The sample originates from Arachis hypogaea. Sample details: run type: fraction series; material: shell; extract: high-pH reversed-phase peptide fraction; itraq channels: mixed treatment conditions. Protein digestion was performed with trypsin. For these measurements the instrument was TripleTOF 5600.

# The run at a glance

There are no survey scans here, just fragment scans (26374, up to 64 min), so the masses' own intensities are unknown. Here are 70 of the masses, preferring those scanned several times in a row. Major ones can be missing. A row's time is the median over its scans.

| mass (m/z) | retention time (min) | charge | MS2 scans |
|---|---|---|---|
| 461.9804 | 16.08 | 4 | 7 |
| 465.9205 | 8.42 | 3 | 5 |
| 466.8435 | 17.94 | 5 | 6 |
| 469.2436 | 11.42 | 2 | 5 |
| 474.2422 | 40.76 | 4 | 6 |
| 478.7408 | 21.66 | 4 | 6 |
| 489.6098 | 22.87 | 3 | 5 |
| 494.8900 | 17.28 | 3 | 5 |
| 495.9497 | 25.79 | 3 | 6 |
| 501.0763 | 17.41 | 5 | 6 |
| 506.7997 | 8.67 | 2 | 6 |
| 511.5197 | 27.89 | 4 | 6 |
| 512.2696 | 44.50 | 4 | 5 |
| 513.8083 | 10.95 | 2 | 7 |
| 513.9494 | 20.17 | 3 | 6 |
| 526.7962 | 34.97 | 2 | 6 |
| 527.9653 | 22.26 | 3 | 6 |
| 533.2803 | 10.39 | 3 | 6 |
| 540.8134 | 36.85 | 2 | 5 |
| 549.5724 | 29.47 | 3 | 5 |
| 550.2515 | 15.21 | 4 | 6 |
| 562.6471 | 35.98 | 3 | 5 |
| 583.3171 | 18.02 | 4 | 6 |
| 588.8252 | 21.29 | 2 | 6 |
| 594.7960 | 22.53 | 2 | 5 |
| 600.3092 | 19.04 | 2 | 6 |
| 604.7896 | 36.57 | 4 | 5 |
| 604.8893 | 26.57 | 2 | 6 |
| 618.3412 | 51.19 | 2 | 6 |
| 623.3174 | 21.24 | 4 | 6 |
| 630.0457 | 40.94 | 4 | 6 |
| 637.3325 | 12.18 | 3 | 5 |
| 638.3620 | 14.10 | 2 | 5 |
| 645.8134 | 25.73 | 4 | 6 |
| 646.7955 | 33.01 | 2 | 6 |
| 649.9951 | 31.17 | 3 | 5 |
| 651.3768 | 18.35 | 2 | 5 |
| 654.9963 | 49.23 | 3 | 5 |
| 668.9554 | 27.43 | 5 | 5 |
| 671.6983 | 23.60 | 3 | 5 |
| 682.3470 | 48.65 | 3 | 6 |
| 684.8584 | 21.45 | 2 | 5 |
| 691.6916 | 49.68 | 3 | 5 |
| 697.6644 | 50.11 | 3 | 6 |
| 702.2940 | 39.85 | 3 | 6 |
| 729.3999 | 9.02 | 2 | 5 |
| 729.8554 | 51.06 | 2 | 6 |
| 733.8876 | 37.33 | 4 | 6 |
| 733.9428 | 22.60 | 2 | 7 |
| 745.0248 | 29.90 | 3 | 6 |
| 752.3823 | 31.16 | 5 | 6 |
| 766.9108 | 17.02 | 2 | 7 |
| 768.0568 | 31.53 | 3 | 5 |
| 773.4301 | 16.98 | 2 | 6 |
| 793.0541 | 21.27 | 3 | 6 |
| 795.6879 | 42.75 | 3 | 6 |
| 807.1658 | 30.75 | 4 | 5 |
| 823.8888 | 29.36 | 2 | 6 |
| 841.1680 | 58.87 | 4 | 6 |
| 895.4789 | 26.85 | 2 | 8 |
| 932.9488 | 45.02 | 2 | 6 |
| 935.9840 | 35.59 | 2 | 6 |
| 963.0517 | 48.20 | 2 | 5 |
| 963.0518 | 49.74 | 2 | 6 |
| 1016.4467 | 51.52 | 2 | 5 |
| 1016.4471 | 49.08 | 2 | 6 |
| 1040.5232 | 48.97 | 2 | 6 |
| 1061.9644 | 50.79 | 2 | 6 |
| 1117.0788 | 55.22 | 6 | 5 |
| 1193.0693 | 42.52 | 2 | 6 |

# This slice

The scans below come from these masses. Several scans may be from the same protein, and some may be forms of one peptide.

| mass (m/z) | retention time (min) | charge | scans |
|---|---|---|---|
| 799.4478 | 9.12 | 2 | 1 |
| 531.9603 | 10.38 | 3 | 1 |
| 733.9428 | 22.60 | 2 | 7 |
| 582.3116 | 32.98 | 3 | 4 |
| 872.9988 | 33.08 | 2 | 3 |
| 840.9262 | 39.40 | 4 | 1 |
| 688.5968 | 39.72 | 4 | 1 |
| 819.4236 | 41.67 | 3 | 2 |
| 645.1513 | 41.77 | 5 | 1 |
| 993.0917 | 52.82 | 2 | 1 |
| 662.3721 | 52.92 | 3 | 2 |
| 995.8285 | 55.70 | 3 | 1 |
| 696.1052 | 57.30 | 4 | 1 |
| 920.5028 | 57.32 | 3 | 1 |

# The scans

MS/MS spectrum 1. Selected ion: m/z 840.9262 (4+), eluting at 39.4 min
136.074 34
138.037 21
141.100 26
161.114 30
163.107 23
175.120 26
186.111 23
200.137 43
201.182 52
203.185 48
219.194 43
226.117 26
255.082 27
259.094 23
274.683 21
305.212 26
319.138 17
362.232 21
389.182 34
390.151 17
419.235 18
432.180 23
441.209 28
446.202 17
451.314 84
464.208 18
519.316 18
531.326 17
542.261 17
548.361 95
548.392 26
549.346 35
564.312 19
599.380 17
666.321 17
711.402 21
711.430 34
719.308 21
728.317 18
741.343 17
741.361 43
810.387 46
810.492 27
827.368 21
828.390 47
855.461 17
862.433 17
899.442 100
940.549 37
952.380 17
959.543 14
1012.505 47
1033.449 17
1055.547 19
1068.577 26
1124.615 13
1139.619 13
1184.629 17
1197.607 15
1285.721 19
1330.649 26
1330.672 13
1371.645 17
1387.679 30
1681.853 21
Ranking:
1) [iTRAQ8plex]-GTYDSAIGNFGIPQYGGSM[Oxidation]AGSVVYPK[iTRAQ8plex]	probable, 90%
From: EGF-like domain-containing protein (Ahy_A09g042227, A0A445BF67)
Assigned peaks: {"y1 +K[iTRAQ8plex]": 451.314, "y2 +P": 548.361, "y2++": 274.683, "y3 +Y": 711.430, "y4 +V": 810.492, "b1 +[iTRAQ8plex]-G": 362.232, "b4 +TYD": 741.361, "b5 +S": 828.390, "b6 +A": 899.442, "b7 +I": 1012.505, "b10 +GNF": 1330.649, "b11 +G": 1387.679, "b5-H2O": 810.387, "GNF internal": 319.138, "PQYG internal": 446.202, "imm(Y)": 136.074}

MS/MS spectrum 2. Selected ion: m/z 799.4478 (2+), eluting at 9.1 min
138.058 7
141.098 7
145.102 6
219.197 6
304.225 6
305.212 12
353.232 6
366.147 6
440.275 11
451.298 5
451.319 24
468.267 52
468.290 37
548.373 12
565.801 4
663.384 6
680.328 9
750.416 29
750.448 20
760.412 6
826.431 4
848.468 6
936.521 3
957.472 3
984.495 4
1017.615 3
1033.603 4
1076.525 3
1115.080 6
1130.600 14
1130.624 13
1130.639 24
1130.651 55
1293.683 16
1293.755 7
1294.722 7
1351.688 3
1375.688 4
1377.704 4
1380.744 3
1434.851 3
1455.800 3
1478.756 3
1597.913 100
Ranking:
1) [iTRAQ8plex]-YPPSVPSDK[iTRAQ8plex]	likely, 70%
2) anything else	unlikely, 30%
From: Calnexin homolog (Ahy_A03g012339, A0A445DT61), if the peptide is right
Assigned peaks: {"y1 +K[iTRAQ8plex]": 451.319, "y4 +PSD": 750.416, "y6 +SV": 936.521, "y7 +P": 1033.603, "y8 +P": 1130.639, "b1 +[iTRAQ8plex]-Y": 468.267, "b5": 848.468, "a1": 440.275, "cleaved tag": 305.212}

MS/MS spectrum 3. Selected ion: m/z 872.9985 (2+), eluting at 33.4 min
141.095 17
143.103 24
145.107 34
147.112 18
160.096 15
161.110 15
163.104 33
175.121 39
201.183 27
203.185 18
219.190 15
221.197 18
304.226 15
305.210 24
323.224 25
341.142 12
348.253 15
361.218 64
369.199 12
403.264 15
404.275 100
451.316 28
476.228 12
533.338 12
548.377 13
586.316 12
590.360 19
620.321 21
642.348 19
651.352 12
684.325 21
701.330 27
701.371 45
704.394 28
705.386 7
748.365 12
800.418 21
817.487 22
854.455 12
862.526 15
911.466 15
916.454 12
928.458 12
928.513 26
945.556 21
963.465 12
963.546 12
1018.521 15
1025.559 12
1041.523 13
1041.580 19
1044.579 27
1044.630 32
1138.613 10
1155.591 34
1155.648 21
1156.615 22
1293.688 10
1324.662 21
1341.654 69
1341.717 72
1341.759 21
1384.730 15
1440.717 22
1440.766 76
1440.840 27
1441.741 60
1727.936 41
Ranking:
1) [iTRAQ8plex]-VWNLQVPQDSVR	confident, 99%
From: Uncharacterized protein (Ahy_A04g017514, A0A445DB84)
Assigned peaks: {"y1 +R": 175.121, "y3 +SV": 361.218, "y6 +PQD": 701.371, "y7 +V": 800.418, "y9 +LQ": 1041.580, "y10 +N": 1155.591, "y11 +W": 1341.717, "b1 +[iTRAQ8plex]-V": 404.275, "b2 +W": 590.360, "b3 +N": 704.394, "b4 +L": 817.487, "b5 +Q": 945.556, "b6 +V": 1044.630, "b9 +PQD": 1384.730, "y6-NH3": 684.325, "y8-NH3": 911.466, "y11-NH3": 1324.662, "b5-NH3": 928.513, "cleaved tag": 305.210}

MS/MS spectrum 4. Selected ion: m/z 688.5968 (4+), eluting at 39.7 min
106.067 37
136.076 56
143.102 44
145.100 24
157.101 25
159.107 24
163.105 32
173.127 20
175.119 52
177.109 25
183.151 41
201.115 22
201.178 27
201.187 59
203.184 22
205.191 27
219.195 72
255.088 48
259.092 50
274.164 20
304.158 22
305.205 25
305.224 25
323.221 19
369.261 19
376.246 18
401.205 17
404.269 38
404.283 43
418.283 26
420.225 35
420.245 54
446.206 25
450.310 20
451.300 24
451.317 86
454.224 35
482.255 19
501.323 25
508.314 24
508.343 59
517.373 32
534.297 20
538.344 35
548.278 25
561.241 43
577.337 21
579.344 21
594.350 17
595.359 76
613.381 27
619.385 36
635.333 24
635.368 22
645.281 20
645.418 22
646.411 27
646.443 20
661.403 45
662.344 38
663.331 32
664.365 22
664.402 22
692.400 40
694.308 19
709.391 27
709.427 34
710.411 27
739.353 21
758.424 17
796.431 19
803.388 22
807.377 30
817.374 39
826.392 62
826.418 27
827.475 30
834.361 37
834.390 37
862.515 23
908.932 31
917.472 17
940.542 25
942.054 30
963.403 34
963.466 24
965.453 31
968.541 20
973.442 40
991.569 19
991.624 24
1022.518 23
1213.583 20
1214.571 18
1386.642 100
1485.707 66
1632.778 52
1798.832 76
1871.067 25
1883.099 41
Ranking:
1) [iTRAQ8plex]-DGWYPPGHGDVFPSLLNSGK[iTRAQ8plex]	confident, 99%
From: UTP--glucose-1-phosphate uridylyltransferase (Ahy_A03g011249, A0A445DQ58)
Assigned peaks: {"y1 +K[iTRAQ8plex]": 451.317, "y2 +G": 508.343, "y4 +NS": 709.427, "b1 +[iTRAQ8plex]-D": 420.245, "b3 +GW": 663.331, "b4 +Y": 826.392, "b8": 1214.571, "b10 +GD": 1386.642, "b11 +V": 1485.707, "b12 +F": 1632.778, "b14++ +PS": 908.932, "y4-NH3": 692.400, "b14-H2O": 1798.832, "a3": 635.333, "PPGHGD internal": 561.241, "imm(Y)": 136.076}

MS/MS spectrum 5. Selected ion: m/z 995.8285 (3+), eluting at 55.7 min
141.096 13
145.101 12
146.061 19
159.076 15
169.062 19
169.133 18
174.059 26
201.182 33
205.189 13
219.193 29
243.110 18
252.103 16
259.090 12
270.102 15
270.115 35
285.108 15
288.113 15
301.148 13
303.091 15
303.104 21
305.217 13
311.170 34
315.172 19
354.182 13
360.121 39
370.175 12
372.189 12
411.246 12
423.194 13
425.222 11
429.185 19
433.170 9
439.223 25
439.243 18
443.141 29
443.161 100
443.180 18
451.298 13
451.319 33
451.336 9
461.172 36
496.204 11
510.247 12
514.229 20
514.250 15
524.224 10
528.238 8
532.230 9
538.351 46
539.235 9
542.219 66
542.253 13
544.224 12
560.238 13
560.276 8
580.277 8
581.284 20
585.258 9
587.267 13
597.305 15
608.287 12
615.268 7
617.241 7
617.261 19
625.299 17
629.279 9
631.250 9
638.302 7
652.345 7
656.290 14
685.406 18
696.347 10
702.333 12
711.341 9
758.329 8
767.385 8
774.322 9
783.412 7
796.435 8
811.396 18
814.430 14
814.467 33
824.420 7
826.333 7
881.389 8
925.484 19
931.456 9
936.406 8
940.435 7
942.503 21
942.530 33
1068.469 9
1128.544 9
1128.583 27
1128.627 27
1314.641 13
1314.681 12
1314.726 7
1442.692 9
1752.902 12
Ranking:
1) [Acetyl]-MEGTVGSSASAAAAPVNQWWQEFSK[iTRAQ8plex]	confident, 99%
From: Transposase MuDR plant domain-containing protein (Ahy_A03g016518, A0A445E3I9)
Assigned peaks: {"y1 +K[iTRAQ8plex]": 451.319, "y2 +S": 538.351, "y4 +EF": 814.467, "y5 +Q": 942.530, "y6 +W": 1128.583, "y7 +W": 1314.681, "y11": 1752.902, "b1 +[Acetyl]-M": 174.059, "b2 +E": 303.104, "b3 +G": 360.121, "b4 +T": 461.172, "b5 +V": 560.238, "b6 +G": 617.261, "y5-NH3": 925.484, "b4-H2O": 443.161, "b5-H2O": 542.219, "a1": 146.061, "PVN internal": 311.170, "NQW internal": 429.185, "NQWW internal": 615.268, "QWWQ internal": 629.279}

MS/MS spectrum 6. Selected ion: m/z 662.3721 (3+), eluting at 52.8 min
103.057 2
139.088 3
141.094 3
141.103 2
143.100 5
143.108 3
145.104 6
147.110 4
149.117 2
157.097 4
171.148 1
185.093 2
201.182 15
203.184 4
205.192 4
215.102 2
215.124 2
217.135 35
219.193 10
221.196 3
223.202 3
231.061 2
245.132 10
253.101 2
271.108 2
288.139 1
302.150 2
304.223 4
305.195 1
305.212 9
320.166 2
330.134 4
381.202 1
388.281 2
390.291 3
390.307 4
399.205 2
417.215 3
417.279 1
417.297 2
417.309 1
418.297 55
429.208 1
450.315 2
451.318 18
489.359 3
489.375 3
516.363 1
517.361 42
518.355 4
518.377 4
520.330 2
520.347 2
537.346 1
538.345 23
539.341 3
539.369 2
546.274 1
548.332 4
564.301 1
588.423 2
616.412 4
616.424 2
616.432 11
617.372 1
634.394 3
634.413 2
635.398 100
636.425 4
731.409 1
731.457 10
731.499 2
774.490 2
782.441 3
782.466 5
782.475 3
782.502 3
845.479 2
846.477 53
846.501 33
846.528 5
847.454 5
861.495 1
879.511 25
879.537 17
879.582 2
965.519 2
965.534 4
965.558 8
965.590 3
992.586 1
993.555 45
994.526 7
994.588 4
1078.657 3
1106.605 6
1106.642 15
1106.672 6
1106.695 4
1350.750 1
Ranking:
1) [iTRAQ8plex]-LVVDDFLPFPSK[iTRAQ8plex]	confident, 99%
From: UTP--glucose-1-phosphate uridylyltransferase (Ahy_A03g011249, A0A445DQ58)
Assigned peaks: {"y1 +K[iTRAQ8plex]": 451.318, "y2 +S": 538.345, "y3 +P": 635.398, "y4 +F": 782.475, "y5 +P": 879.537, "b1 +[iTRAQ8plex]-L": 418.297, "b2 +V": 517.361, "b3 +V": 616.432, "b4 +D": 731.457, "b5 +D": 846.477, "b6 +F": 993.555, "b7 +L": 1106.642, "b9 +PF": 1350.750, "y2-H2O": 520.347, "a1": 390.307, "a2": 489.375, "a6": 965.558, "PS-CO internal": 157.097, "PS internal": 185.093, "VD internal": 215.102, "DD internal": 231.061, "cleaved tag": 305.212}

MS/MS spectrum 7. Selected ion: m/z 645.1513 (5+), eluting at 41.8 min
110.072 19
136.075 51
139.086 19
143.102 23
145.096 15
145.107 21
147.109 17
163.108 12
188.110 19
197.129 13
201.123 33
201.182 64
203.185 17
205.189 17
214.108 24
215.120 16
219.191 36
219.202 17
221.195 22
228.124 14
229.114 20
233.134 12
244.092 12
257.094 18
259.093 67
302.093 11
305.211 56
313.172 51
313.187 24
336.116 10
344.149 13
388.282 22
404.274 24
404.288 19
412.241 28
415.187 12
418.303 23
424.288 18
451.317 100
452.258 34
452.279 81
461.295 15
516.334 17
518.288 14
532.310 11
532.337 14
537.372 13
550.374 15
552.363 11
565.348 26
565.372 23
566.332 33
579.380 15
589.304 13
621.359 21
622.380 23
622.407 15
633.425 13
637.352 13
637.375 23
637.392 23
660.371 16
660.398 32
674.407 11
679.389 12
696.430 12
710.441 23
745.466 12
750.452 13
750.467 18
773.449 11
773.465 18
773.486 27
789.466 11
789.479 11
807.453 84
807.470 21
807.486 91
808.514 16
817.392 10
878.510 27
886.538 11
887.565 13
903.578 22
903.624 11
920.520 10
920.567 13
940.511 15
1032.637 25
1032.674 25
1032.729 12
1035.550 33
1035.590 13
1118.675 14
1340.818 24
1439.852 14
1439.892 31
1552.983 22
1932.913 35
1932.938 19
Ranking:
1) [iTRAQ8plex]-FLGGQLDLDADGYIVTK[iTRAQ8plex]PGTTK[iTRAQ8plex]	confident, 99%
From: Thioredoxin reductase (Ahy_Scaffold1g107240, A0A444WV29)
Assigned peaks: {"y1 +K[iTRAQ8plex]": 451.317, "y2 +T": 552.363, "y4 +GT": 710.441, "y5 +P": 807.486, "y7 +TK[iTRAQ8plex]": 1340.818, "y8 +V": 1439.892, "y9 +I": 1552.983, "b1 +[iTRAQ8plex]-F": 452.279, "b2 +L": 565.372, "b3 +G": 622.380, "b5 +GQ": 807.470, "b6 +L": 920.567, "b7 +D": 1035.590, "y5-H2O": 789.479, "y11-NH3++": 878.510, "b5-H2O": 789.466, "a1": 424.288, "a2": 537.372, "ADG internal": 244.092, "DGY internal": 336.116, "VTK[iTRAQ8plex] internal": 633.425, "imm(Y)": 136.075, "cleaved tag": 305.211}

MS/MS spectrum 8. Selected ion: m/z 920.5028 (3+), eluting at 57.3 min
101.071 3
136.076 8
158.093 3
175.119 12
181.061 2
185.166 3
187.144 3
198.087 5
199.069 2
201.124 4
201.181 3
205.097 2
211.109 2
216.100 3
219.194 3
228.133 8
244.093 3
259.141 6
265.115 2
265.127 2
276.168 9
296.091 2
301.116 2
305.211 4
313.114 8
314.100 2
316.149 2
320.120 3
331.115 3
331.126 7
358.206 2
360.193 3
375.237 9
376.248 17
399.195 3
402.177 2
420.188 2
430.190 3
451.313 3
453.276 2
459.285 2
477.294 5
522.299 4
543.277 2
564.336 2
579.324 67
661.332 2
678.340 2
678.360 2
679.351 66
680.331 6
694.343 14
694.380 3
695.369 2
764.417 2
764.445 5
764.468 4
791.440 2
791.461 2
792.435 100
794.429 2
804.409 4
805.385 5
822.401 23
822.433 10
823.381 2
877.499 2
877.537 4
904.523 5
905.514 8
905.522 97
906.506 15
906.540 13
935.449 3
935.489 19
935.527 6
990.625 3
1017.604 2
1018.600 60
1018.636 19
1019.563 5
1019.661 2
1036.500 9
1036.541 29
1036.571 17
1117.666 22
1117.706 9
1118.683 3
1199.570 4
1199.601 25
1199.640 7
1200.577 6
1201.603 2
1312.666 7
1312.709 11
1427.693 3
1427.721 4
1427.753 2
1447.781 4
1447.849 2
Ranking:
1) [iTRAQ8plex]-ATSDLLLVQSDLYTLQDGFVTR	confident, 99%
From: UTP--glucose-1-phosphate uridylyltransferase (Ahy_A03g011249, A0A445DQ58)
Assigned peaks: {"y1 +R": 175.119, "y2 +T": 276.168, "y3 +V": 375.237, "y4 +F": 522.299, "y5 +G": 579.324, "y6 +D": 694.343, "y7 +Q": 822.401, "y8 +L": 935.489, "y9 +T": 1036.541, "y10 +Y": 1199.601, "y11 +L": 1312.709, "y12 +D": 1427.721, "b1 +[iTRAQ8plex]-A": 376.248, "b2 +T": 477.294, "b3 +S": 564.336, "b4 +D": 679.351, "b5 +L": 792.435, "b6 +L": 905.522, "b7 +L": 1018.600, "b8 +V": 1117.666, "b11 +QSD": 1447.781, "y1-NH3": 158.093, "y2-NH3": 259.141, "y3-NH3": 358.206, "y7-H2O": 804.409, "y7-NH3": 805.385, "b2-H2O": 459.285, "b4-H2O": 661.332, "a5": 764.445, "VT internal": 201.124, "GF internal": 205.097, "VQ internal": 228.133, "QD internal": 244.093, "YT internal": 265.115, "SDL internal": 316.149, "DGF internal": 320.120, "VQSD internal": 430.190, "imm(Q)": 101.071, "imm(Y)": 136.076, "cleaved tag": 305.211}

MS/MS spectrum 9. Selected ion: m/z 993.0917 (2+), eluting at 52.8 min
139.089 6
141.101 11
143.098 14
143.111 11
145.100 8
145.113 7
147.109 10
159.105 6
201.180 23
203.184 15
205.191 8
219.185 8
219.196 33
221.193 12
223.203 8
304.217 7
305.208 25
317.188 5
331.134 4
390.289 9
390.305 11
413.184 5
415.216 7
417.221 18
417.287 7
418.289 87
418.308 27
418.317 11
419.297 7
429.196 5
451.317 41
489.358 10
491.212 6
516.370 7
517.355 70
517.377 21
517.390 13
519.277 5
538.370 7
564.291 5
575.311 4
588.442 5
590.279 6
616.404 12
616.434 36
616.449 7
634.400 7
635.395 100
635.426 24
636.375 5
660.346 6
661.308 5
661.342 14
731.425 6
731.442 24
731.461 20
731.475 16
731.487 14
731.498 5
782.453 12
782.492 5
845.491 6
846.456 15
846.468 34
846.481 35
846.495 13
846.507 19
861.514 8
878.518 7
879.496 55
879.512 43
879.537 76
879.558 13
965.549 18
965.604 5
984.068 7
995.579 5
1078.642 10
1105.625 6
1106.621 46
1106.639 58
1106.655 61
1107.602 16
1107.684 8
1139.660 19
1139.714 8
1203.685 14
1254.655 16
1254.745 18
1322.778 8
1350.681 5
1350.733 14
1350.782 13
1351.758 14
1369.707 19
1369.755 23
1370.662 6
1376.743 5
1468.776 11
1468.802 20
The same neutral mass as scan 6, at another charge and at about the same time. The peaks in common include that scan's b1, b2, b3, b4, b5, b7, y1 and y3.
Ranking:
1) [iTRAQ8plex]-LVVDDFLPFPSK[iTRAQ8plex]	confident, 99%
From: UTP--glucose-1-phosphate uridylyltransferase (Ahy_A03g011249, A0A445DQ58)
Assigned peaks: {"y1 +K[iTRAQ8plex]": 451.317, "y3 +PS": 635.395, "y4 +F": 782.453, "y5 +P": 879.512, "y7 +FL": 1139.660, "y9 +DD": 1369.707, "y10 +V": 1468.802, "b1 +[iTRAQ8plex]-L": 418.289, "b2 +V": 517.355, "b3 +V": 616.434, "b4 +D": 731.461, "b5 +D": 846.481, "b7 +FL": 1106.639, "b8 +P": 1203.685, "b9 +F": 1350.782, "y5-H2O": 861.514, "a1": 390.305, "a2": 489.358, "a3": 588.442, "a7": 1078.642, "parent-H2O++": 984.068, "VVDD internal": 429.196, "DDFL internal": 491.212, "cleaved tag": 305.208}

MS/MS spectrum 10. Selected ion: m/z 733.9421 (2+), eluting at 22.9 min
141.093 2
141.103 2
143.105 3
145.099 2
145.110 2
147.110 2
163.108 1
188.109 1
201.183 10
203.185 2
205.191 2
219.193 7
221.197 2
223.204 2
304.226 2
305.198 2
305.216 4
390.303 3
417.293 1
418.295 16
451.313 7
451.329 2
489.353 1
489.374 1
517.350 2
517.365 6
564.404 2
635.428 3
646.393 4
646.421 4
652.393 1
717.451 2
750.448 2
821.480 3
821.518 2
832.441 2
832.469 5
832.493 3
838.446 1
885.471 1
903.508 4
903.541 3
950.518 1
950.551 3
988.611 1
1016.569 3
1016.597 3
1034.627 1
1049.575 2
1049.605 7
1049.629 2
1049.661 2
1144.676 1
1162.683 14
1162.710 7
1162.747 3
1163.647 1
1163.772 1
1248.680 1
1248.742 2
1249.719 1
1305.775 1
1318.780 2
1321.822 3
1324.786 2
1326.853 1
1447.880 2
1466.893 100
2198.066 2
Ranking:
1) [iTRAQ8plex]-LVEADALK[iTRAQ8plex]	confident, 99%
From: UTP--glucose-1-phosphate uridylyltransferase (Ahy_A03g011249, A0A445DQ58)
Assigned peaks: {"y1 +K[iTRAQ8plex]": 451.313, "y2 +L": 564.404, "y3 +A": 635.428, "y5 +AD": 821.518, "y6 +E": 950.551, "y7 +V": 1049.605, "b1 +[iTRAQ8plex]-L": 418.295, "b2 +V": 517.365, "b4 +EA": 717.451, "b5 +D": 832.469, "b6 +A": 903.508, "b7 +L": 1016.597, "a1": 390.303, "a2": 489.374}

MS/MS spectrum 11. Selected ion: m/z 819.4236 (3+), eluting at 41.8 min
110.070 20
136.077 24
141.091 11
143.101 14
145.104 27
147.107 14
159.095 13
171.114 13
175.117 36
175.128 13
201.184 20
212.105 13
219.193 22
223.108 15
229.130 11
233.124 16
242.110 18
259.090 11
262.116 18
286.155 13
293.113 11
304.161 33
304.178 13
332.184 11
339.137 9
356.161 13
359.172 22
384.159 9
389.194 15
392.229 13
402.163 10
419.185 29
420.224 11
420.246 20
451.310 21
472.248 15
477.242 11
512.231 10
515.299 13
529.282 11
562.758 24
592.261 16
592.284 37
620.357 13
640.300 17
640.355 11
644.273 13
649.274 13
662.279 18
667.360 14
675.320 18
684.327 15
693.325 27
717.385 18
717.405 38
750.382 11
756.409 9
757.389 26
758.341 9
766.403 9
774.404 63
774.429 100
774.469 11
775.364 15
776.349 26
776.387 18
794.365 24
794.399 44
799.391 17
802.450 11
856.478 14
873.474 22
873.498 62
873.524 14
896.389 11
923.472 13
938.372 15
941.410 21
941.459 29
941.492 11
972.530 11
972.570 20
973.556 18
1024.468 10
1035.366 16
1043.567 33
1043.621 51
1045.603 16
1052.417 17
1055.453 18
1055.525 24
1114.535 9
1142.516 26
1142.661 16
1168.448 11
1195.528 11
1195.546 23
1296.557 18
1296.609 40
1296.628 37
Ranking:
1) [iTRAQ8plex]-DGDTTFNSATVAVVGPNFLAR	confident, 99%
From: Pectinesterase (Ahy_B02g057814, A0A445AD05)
Assigned peaks: {"y1 +R": 175.117, "y5": 620.357, "y6 +P": 717.405, "y7 +G": 774.429, "y8 +V": 873.498, "y9 +V": 972.570, "y11 +VA": 1142.661, "b1 +[iTRAQ8plex]-D": 420.246, "b3 +GD": 592.284, "b4 +T": 693.325, "b6 +TF": 941.459, "b8 +NS": 1142.516, "y2-NH3": 229.130, "y7-NH3": 757.389, "y8-NH3": 856.478, "y17-H2O++": 873.474, "b4-H2O": 675.320, "b5-H2O": 776.387, "b9-H2O": 1195.546, "b10-H2O": 1296.609, "a8": 1114.535, "PNF internal": 359.172}

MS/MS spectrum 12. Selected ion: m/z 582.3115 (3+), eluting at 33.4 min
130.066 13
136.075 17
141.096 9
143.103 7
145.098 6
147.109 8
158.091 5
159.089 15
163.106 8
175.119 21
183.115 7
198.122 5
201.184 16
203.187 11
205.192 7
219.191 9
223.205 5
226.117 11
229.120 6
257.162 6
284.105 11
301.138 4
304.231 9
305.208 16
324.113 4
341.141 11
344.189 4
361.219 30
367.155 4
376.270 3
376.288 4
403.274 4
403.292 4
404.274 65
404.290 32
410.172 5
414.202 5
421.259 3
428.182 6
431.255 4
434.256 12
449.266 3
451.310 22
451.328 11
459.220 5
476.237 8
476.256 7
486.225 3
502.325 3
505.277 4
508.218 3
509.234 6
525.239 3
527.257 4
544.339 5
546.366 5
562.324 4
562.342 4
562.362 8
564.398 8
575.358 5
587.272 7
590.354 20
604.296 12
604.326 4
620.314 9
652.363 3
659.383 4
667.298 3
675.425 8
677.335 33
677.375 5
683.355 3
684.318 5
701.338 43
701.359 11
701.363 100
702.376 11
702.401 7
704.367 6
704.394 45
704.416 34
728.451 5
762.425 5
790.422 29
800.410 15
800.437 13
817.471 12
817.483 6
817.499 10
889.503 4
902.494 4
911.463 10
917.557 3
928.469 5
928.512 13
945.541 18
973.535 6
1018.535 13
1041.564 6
The same neutral mass as scan 3, in a different charge state and at about the same time. Recurring here: scan 3's b3, b4, b5, y1, y3, y6, y7 and y9.
Ranking:
1) [iTRAQ8plex]-VWNLQVPQDSVR	confident, 99%
From: Uncharacterized protein (Ahy_A04g017514, A0A445DB84)
Assigned peaks: {"y1 +R": 175.119, "y3 +SV": 361.219, "y4 +D": 476.237, "y5 +Q": 604.296, "y6 +P": 701.359, "y7 +V": 800.437, "y8 +Q": 928.469, "y9 +L": 1041.564, "b1 +[iTRAQ8plex]-V": 404.274, "b2 +W": 590.354, "b3 +N": 704.394, "b4 +L": 817.483, "b5 +Q": 945.541, "y1-NH3": 158.091, "y2-NH3": 257.162, "y3-NH3": 344.189, "y4-NH3": 459.220, "y5-NH3": 587.272, "y6-H2O": 683.355, "y6-NH3": 684.318, "y8-NH3": 911.463, "b5-NH3": 928.512, "a1": 376.288, "a2": 562.362, "PQD internal": 341.141, "imm(W)": 159.089}

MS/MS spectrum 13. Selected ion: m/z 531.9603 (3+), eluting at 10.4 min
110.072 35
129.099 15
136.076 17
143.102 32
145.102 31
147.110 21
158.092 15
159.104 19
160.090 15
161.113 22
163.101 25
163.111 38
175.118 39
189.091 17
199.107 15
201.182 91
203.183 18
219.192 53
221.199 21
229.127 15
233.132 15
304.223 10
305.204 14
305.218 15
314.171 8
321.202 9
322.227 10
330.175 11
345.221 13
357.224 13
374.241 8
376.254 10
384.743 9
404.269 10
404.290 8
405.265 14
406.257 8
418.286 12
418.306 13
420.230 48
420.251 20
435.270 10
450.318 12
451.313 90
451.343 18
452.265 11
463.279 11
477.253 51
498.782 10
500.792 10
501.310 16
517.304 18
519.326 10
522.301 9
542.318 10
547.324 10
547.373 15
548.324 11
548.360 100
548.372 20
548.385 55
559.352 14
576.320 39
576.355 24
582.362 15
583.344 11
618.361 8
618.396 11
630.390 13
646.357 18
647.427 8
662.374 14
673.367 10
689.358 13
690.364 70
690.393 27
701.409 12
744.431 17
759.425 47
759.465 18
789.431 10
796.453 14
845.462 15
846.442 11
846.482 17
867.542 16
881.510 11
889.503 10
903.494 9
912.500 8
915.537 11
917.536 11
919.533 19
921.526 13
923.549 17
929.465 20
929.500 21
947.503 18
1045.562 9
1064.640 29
Ranking:
1) [iTRAQ8plex]-EQEGSLPNFLR	probable, 90%
From: Rieske domain-containing protein (Ahy_B10g104637, A0A444X626)
Assigned peaks: {"y1 +R": 175.118, "y3 +FL": 435.270, "y5 +PN": 646.357, "y6 +L": 759.465, "y7 +S": 846.482, "y8 +G": 903.494, "y8++": 452.265, "b7": 1045.562, "y1-NH3": 158.092, "a1": 406.257}

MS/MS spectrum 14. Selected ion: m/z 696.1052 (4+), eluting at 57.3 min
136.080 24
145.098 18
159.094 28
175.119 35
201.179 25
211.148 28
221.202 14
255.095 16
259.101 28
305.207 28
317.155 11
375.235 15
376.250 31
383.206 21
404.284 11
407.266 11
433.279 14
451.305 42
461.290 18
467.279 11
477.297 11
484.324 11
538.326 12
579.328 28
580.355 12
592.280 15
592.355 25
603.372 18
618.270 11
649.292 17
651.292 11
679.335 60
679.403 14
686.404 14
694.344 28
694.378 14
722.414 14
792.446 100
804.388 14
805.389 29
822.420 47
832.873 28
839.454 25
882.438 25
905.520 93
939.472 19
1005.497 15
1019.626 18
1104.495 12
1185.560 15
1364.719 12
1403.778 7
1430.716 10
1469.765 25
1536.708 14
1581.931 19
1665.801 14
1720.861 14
Compared with scan 8, this peptide measures about 21.91 Da heavier. The peaks in common include scan 8's b2, b5, b6, y1, y3, y5, y6 and y7.
Ranking:
1) [iTRAQ8plex]-ATSDLLLVQSDLYTLQDGFVTR + a sodium ion in place of a proton (+21.982 Da) (site open)	probable, 90%
From: UTP--glucose-1-phosphate uridylyltransferase (Ahy_A03g011249, A0A445DQ58)
Assigned peaks: {"y1 +R": 175.119, "y3 +VT": 375.235, "y5 +GF": 579.328, "y6 +D": 694.344, "y7 +Q": 822.420, "y13": 1536.708, "y15++ +VQ": 882.438, "b1 +[iTRAQ8plex]-A": 376.250, "b2 +T": 477.297, "b5 +SDL": 792.446, "b6 +L": 905.520, "b11": 1469.765, "y7-H2O": 804.388, "y7-NH3": 805.389}

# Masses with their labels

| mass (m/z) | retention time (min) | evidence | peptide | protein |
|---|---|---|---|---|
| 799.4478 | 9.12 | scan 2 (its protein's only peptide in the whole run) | [iTRAQ8plex]-YPPSVPSDK[iTRAQ8plex] (uncertain) | Calnexin homolog (A0A445DT61), if the peptide is right (rests on one peptide) |
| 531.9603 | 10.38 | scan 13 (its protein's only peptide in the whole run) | [iTRAQ8plex]-EQEGSLPNFLR | Rieske domain-containing protein (A0A444X626) (rests on one peptide) |
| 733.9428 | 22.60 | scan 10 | [iTRAQ8plex]-LVEADALK[iTRAQ8plex] | UTP--glucose-1-phosphate uridylyltransferase (A0A445DQ58) |
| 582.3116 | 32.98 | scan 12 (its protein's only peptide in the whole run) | [iTRAQ8plex]-VWNLQVPQDSVR | Uncharacterized protein (A0A445DB84) (rests on one peptide) |
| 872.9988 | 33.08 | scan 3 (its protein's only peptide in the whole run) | [iTRAQ8plex]-VWNLQVPQDSVR | Uncharacterized protein (A0A445DB84) (rests on one peptide) |
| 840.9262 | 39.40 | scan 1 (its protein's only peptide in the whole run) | [iTRAQ8plex]-GTYDSAIGNFGIPQYGGSM[Oxidation]AGSVVYPK[iTRAQ8plex] | EGF-like domain-containing protein (A0A445BF67) (rests on one peptide) |
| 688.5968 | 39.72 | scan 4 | [iTRAQ8plex]-DGWYPPGHGDVFPSLLNSGK[iTRAQ8plex] | UTP--glucose-1-phosphate uridylyltransferase (A0A445DQ58) |
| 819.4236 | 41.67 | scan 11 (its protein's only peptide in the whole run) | [iTRAQ8plex]-DGDTTFNSATVAVVGPNFLAR | Pectinesterase (A0A445AD05) (rests on one peptide) |
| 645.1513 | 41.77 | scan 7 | [iTRAQ8plex]-FLGGQLDLDADGYIVTK[iTRAQ8plex]PGTTK[iTRAQ8plex] | Thioredoxin reductase (A0A444WV29) |
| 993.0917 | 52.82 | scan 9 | [iTRAQ8plex]-LVVDDFLPFPSK[iTRAQ8plex] | UTP--glucose-1-phosphate uridylyltransferase (A0A445DQ58) |
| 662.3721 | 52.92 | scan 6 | [iTRAQ8plex]-LVVDDFLPFPSK[iTRAQ8plex] | UTP--glucose-1-phosphate uridylyltransferase (A0A445DQ58) |
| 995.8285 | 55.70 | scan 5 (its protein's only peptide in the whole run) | [Acetyl]-MEGTVGSSASAAAAPVNQWWQEFSK[iTRAQ8plex] | Transposase MuDR plant domain-containing protein (A0A445E3I9) (rests on one peptide) |
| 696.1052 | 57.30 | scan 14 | [iTRAQ8plex]-ATSDLLLVQSDLYTLQDGFVTR with a sodium ion in place of a proton (+21.982 Da); the site is not settled | UTP--glucose-1-phosphate uridylyltransferase (A0A445DQ58) |
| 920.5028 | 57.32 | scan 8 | [iTRAQ8plex]-ATSDLLLVQSDLYTLQDGFVTR | UTP--glucose-1-phosphate uridylyltransferase (A0A445DQ58) |

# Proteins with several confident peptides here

- Scans 4, 6, 8, 9, 10 and 14: 4 peptides of UTP--glucose-1-phosphate uridylyltransferase (Ahy_A03g011249, A0A445DQ58). These scans cover residues 174-185, 191-210, 313-320 and 367-388 of its 475 residues.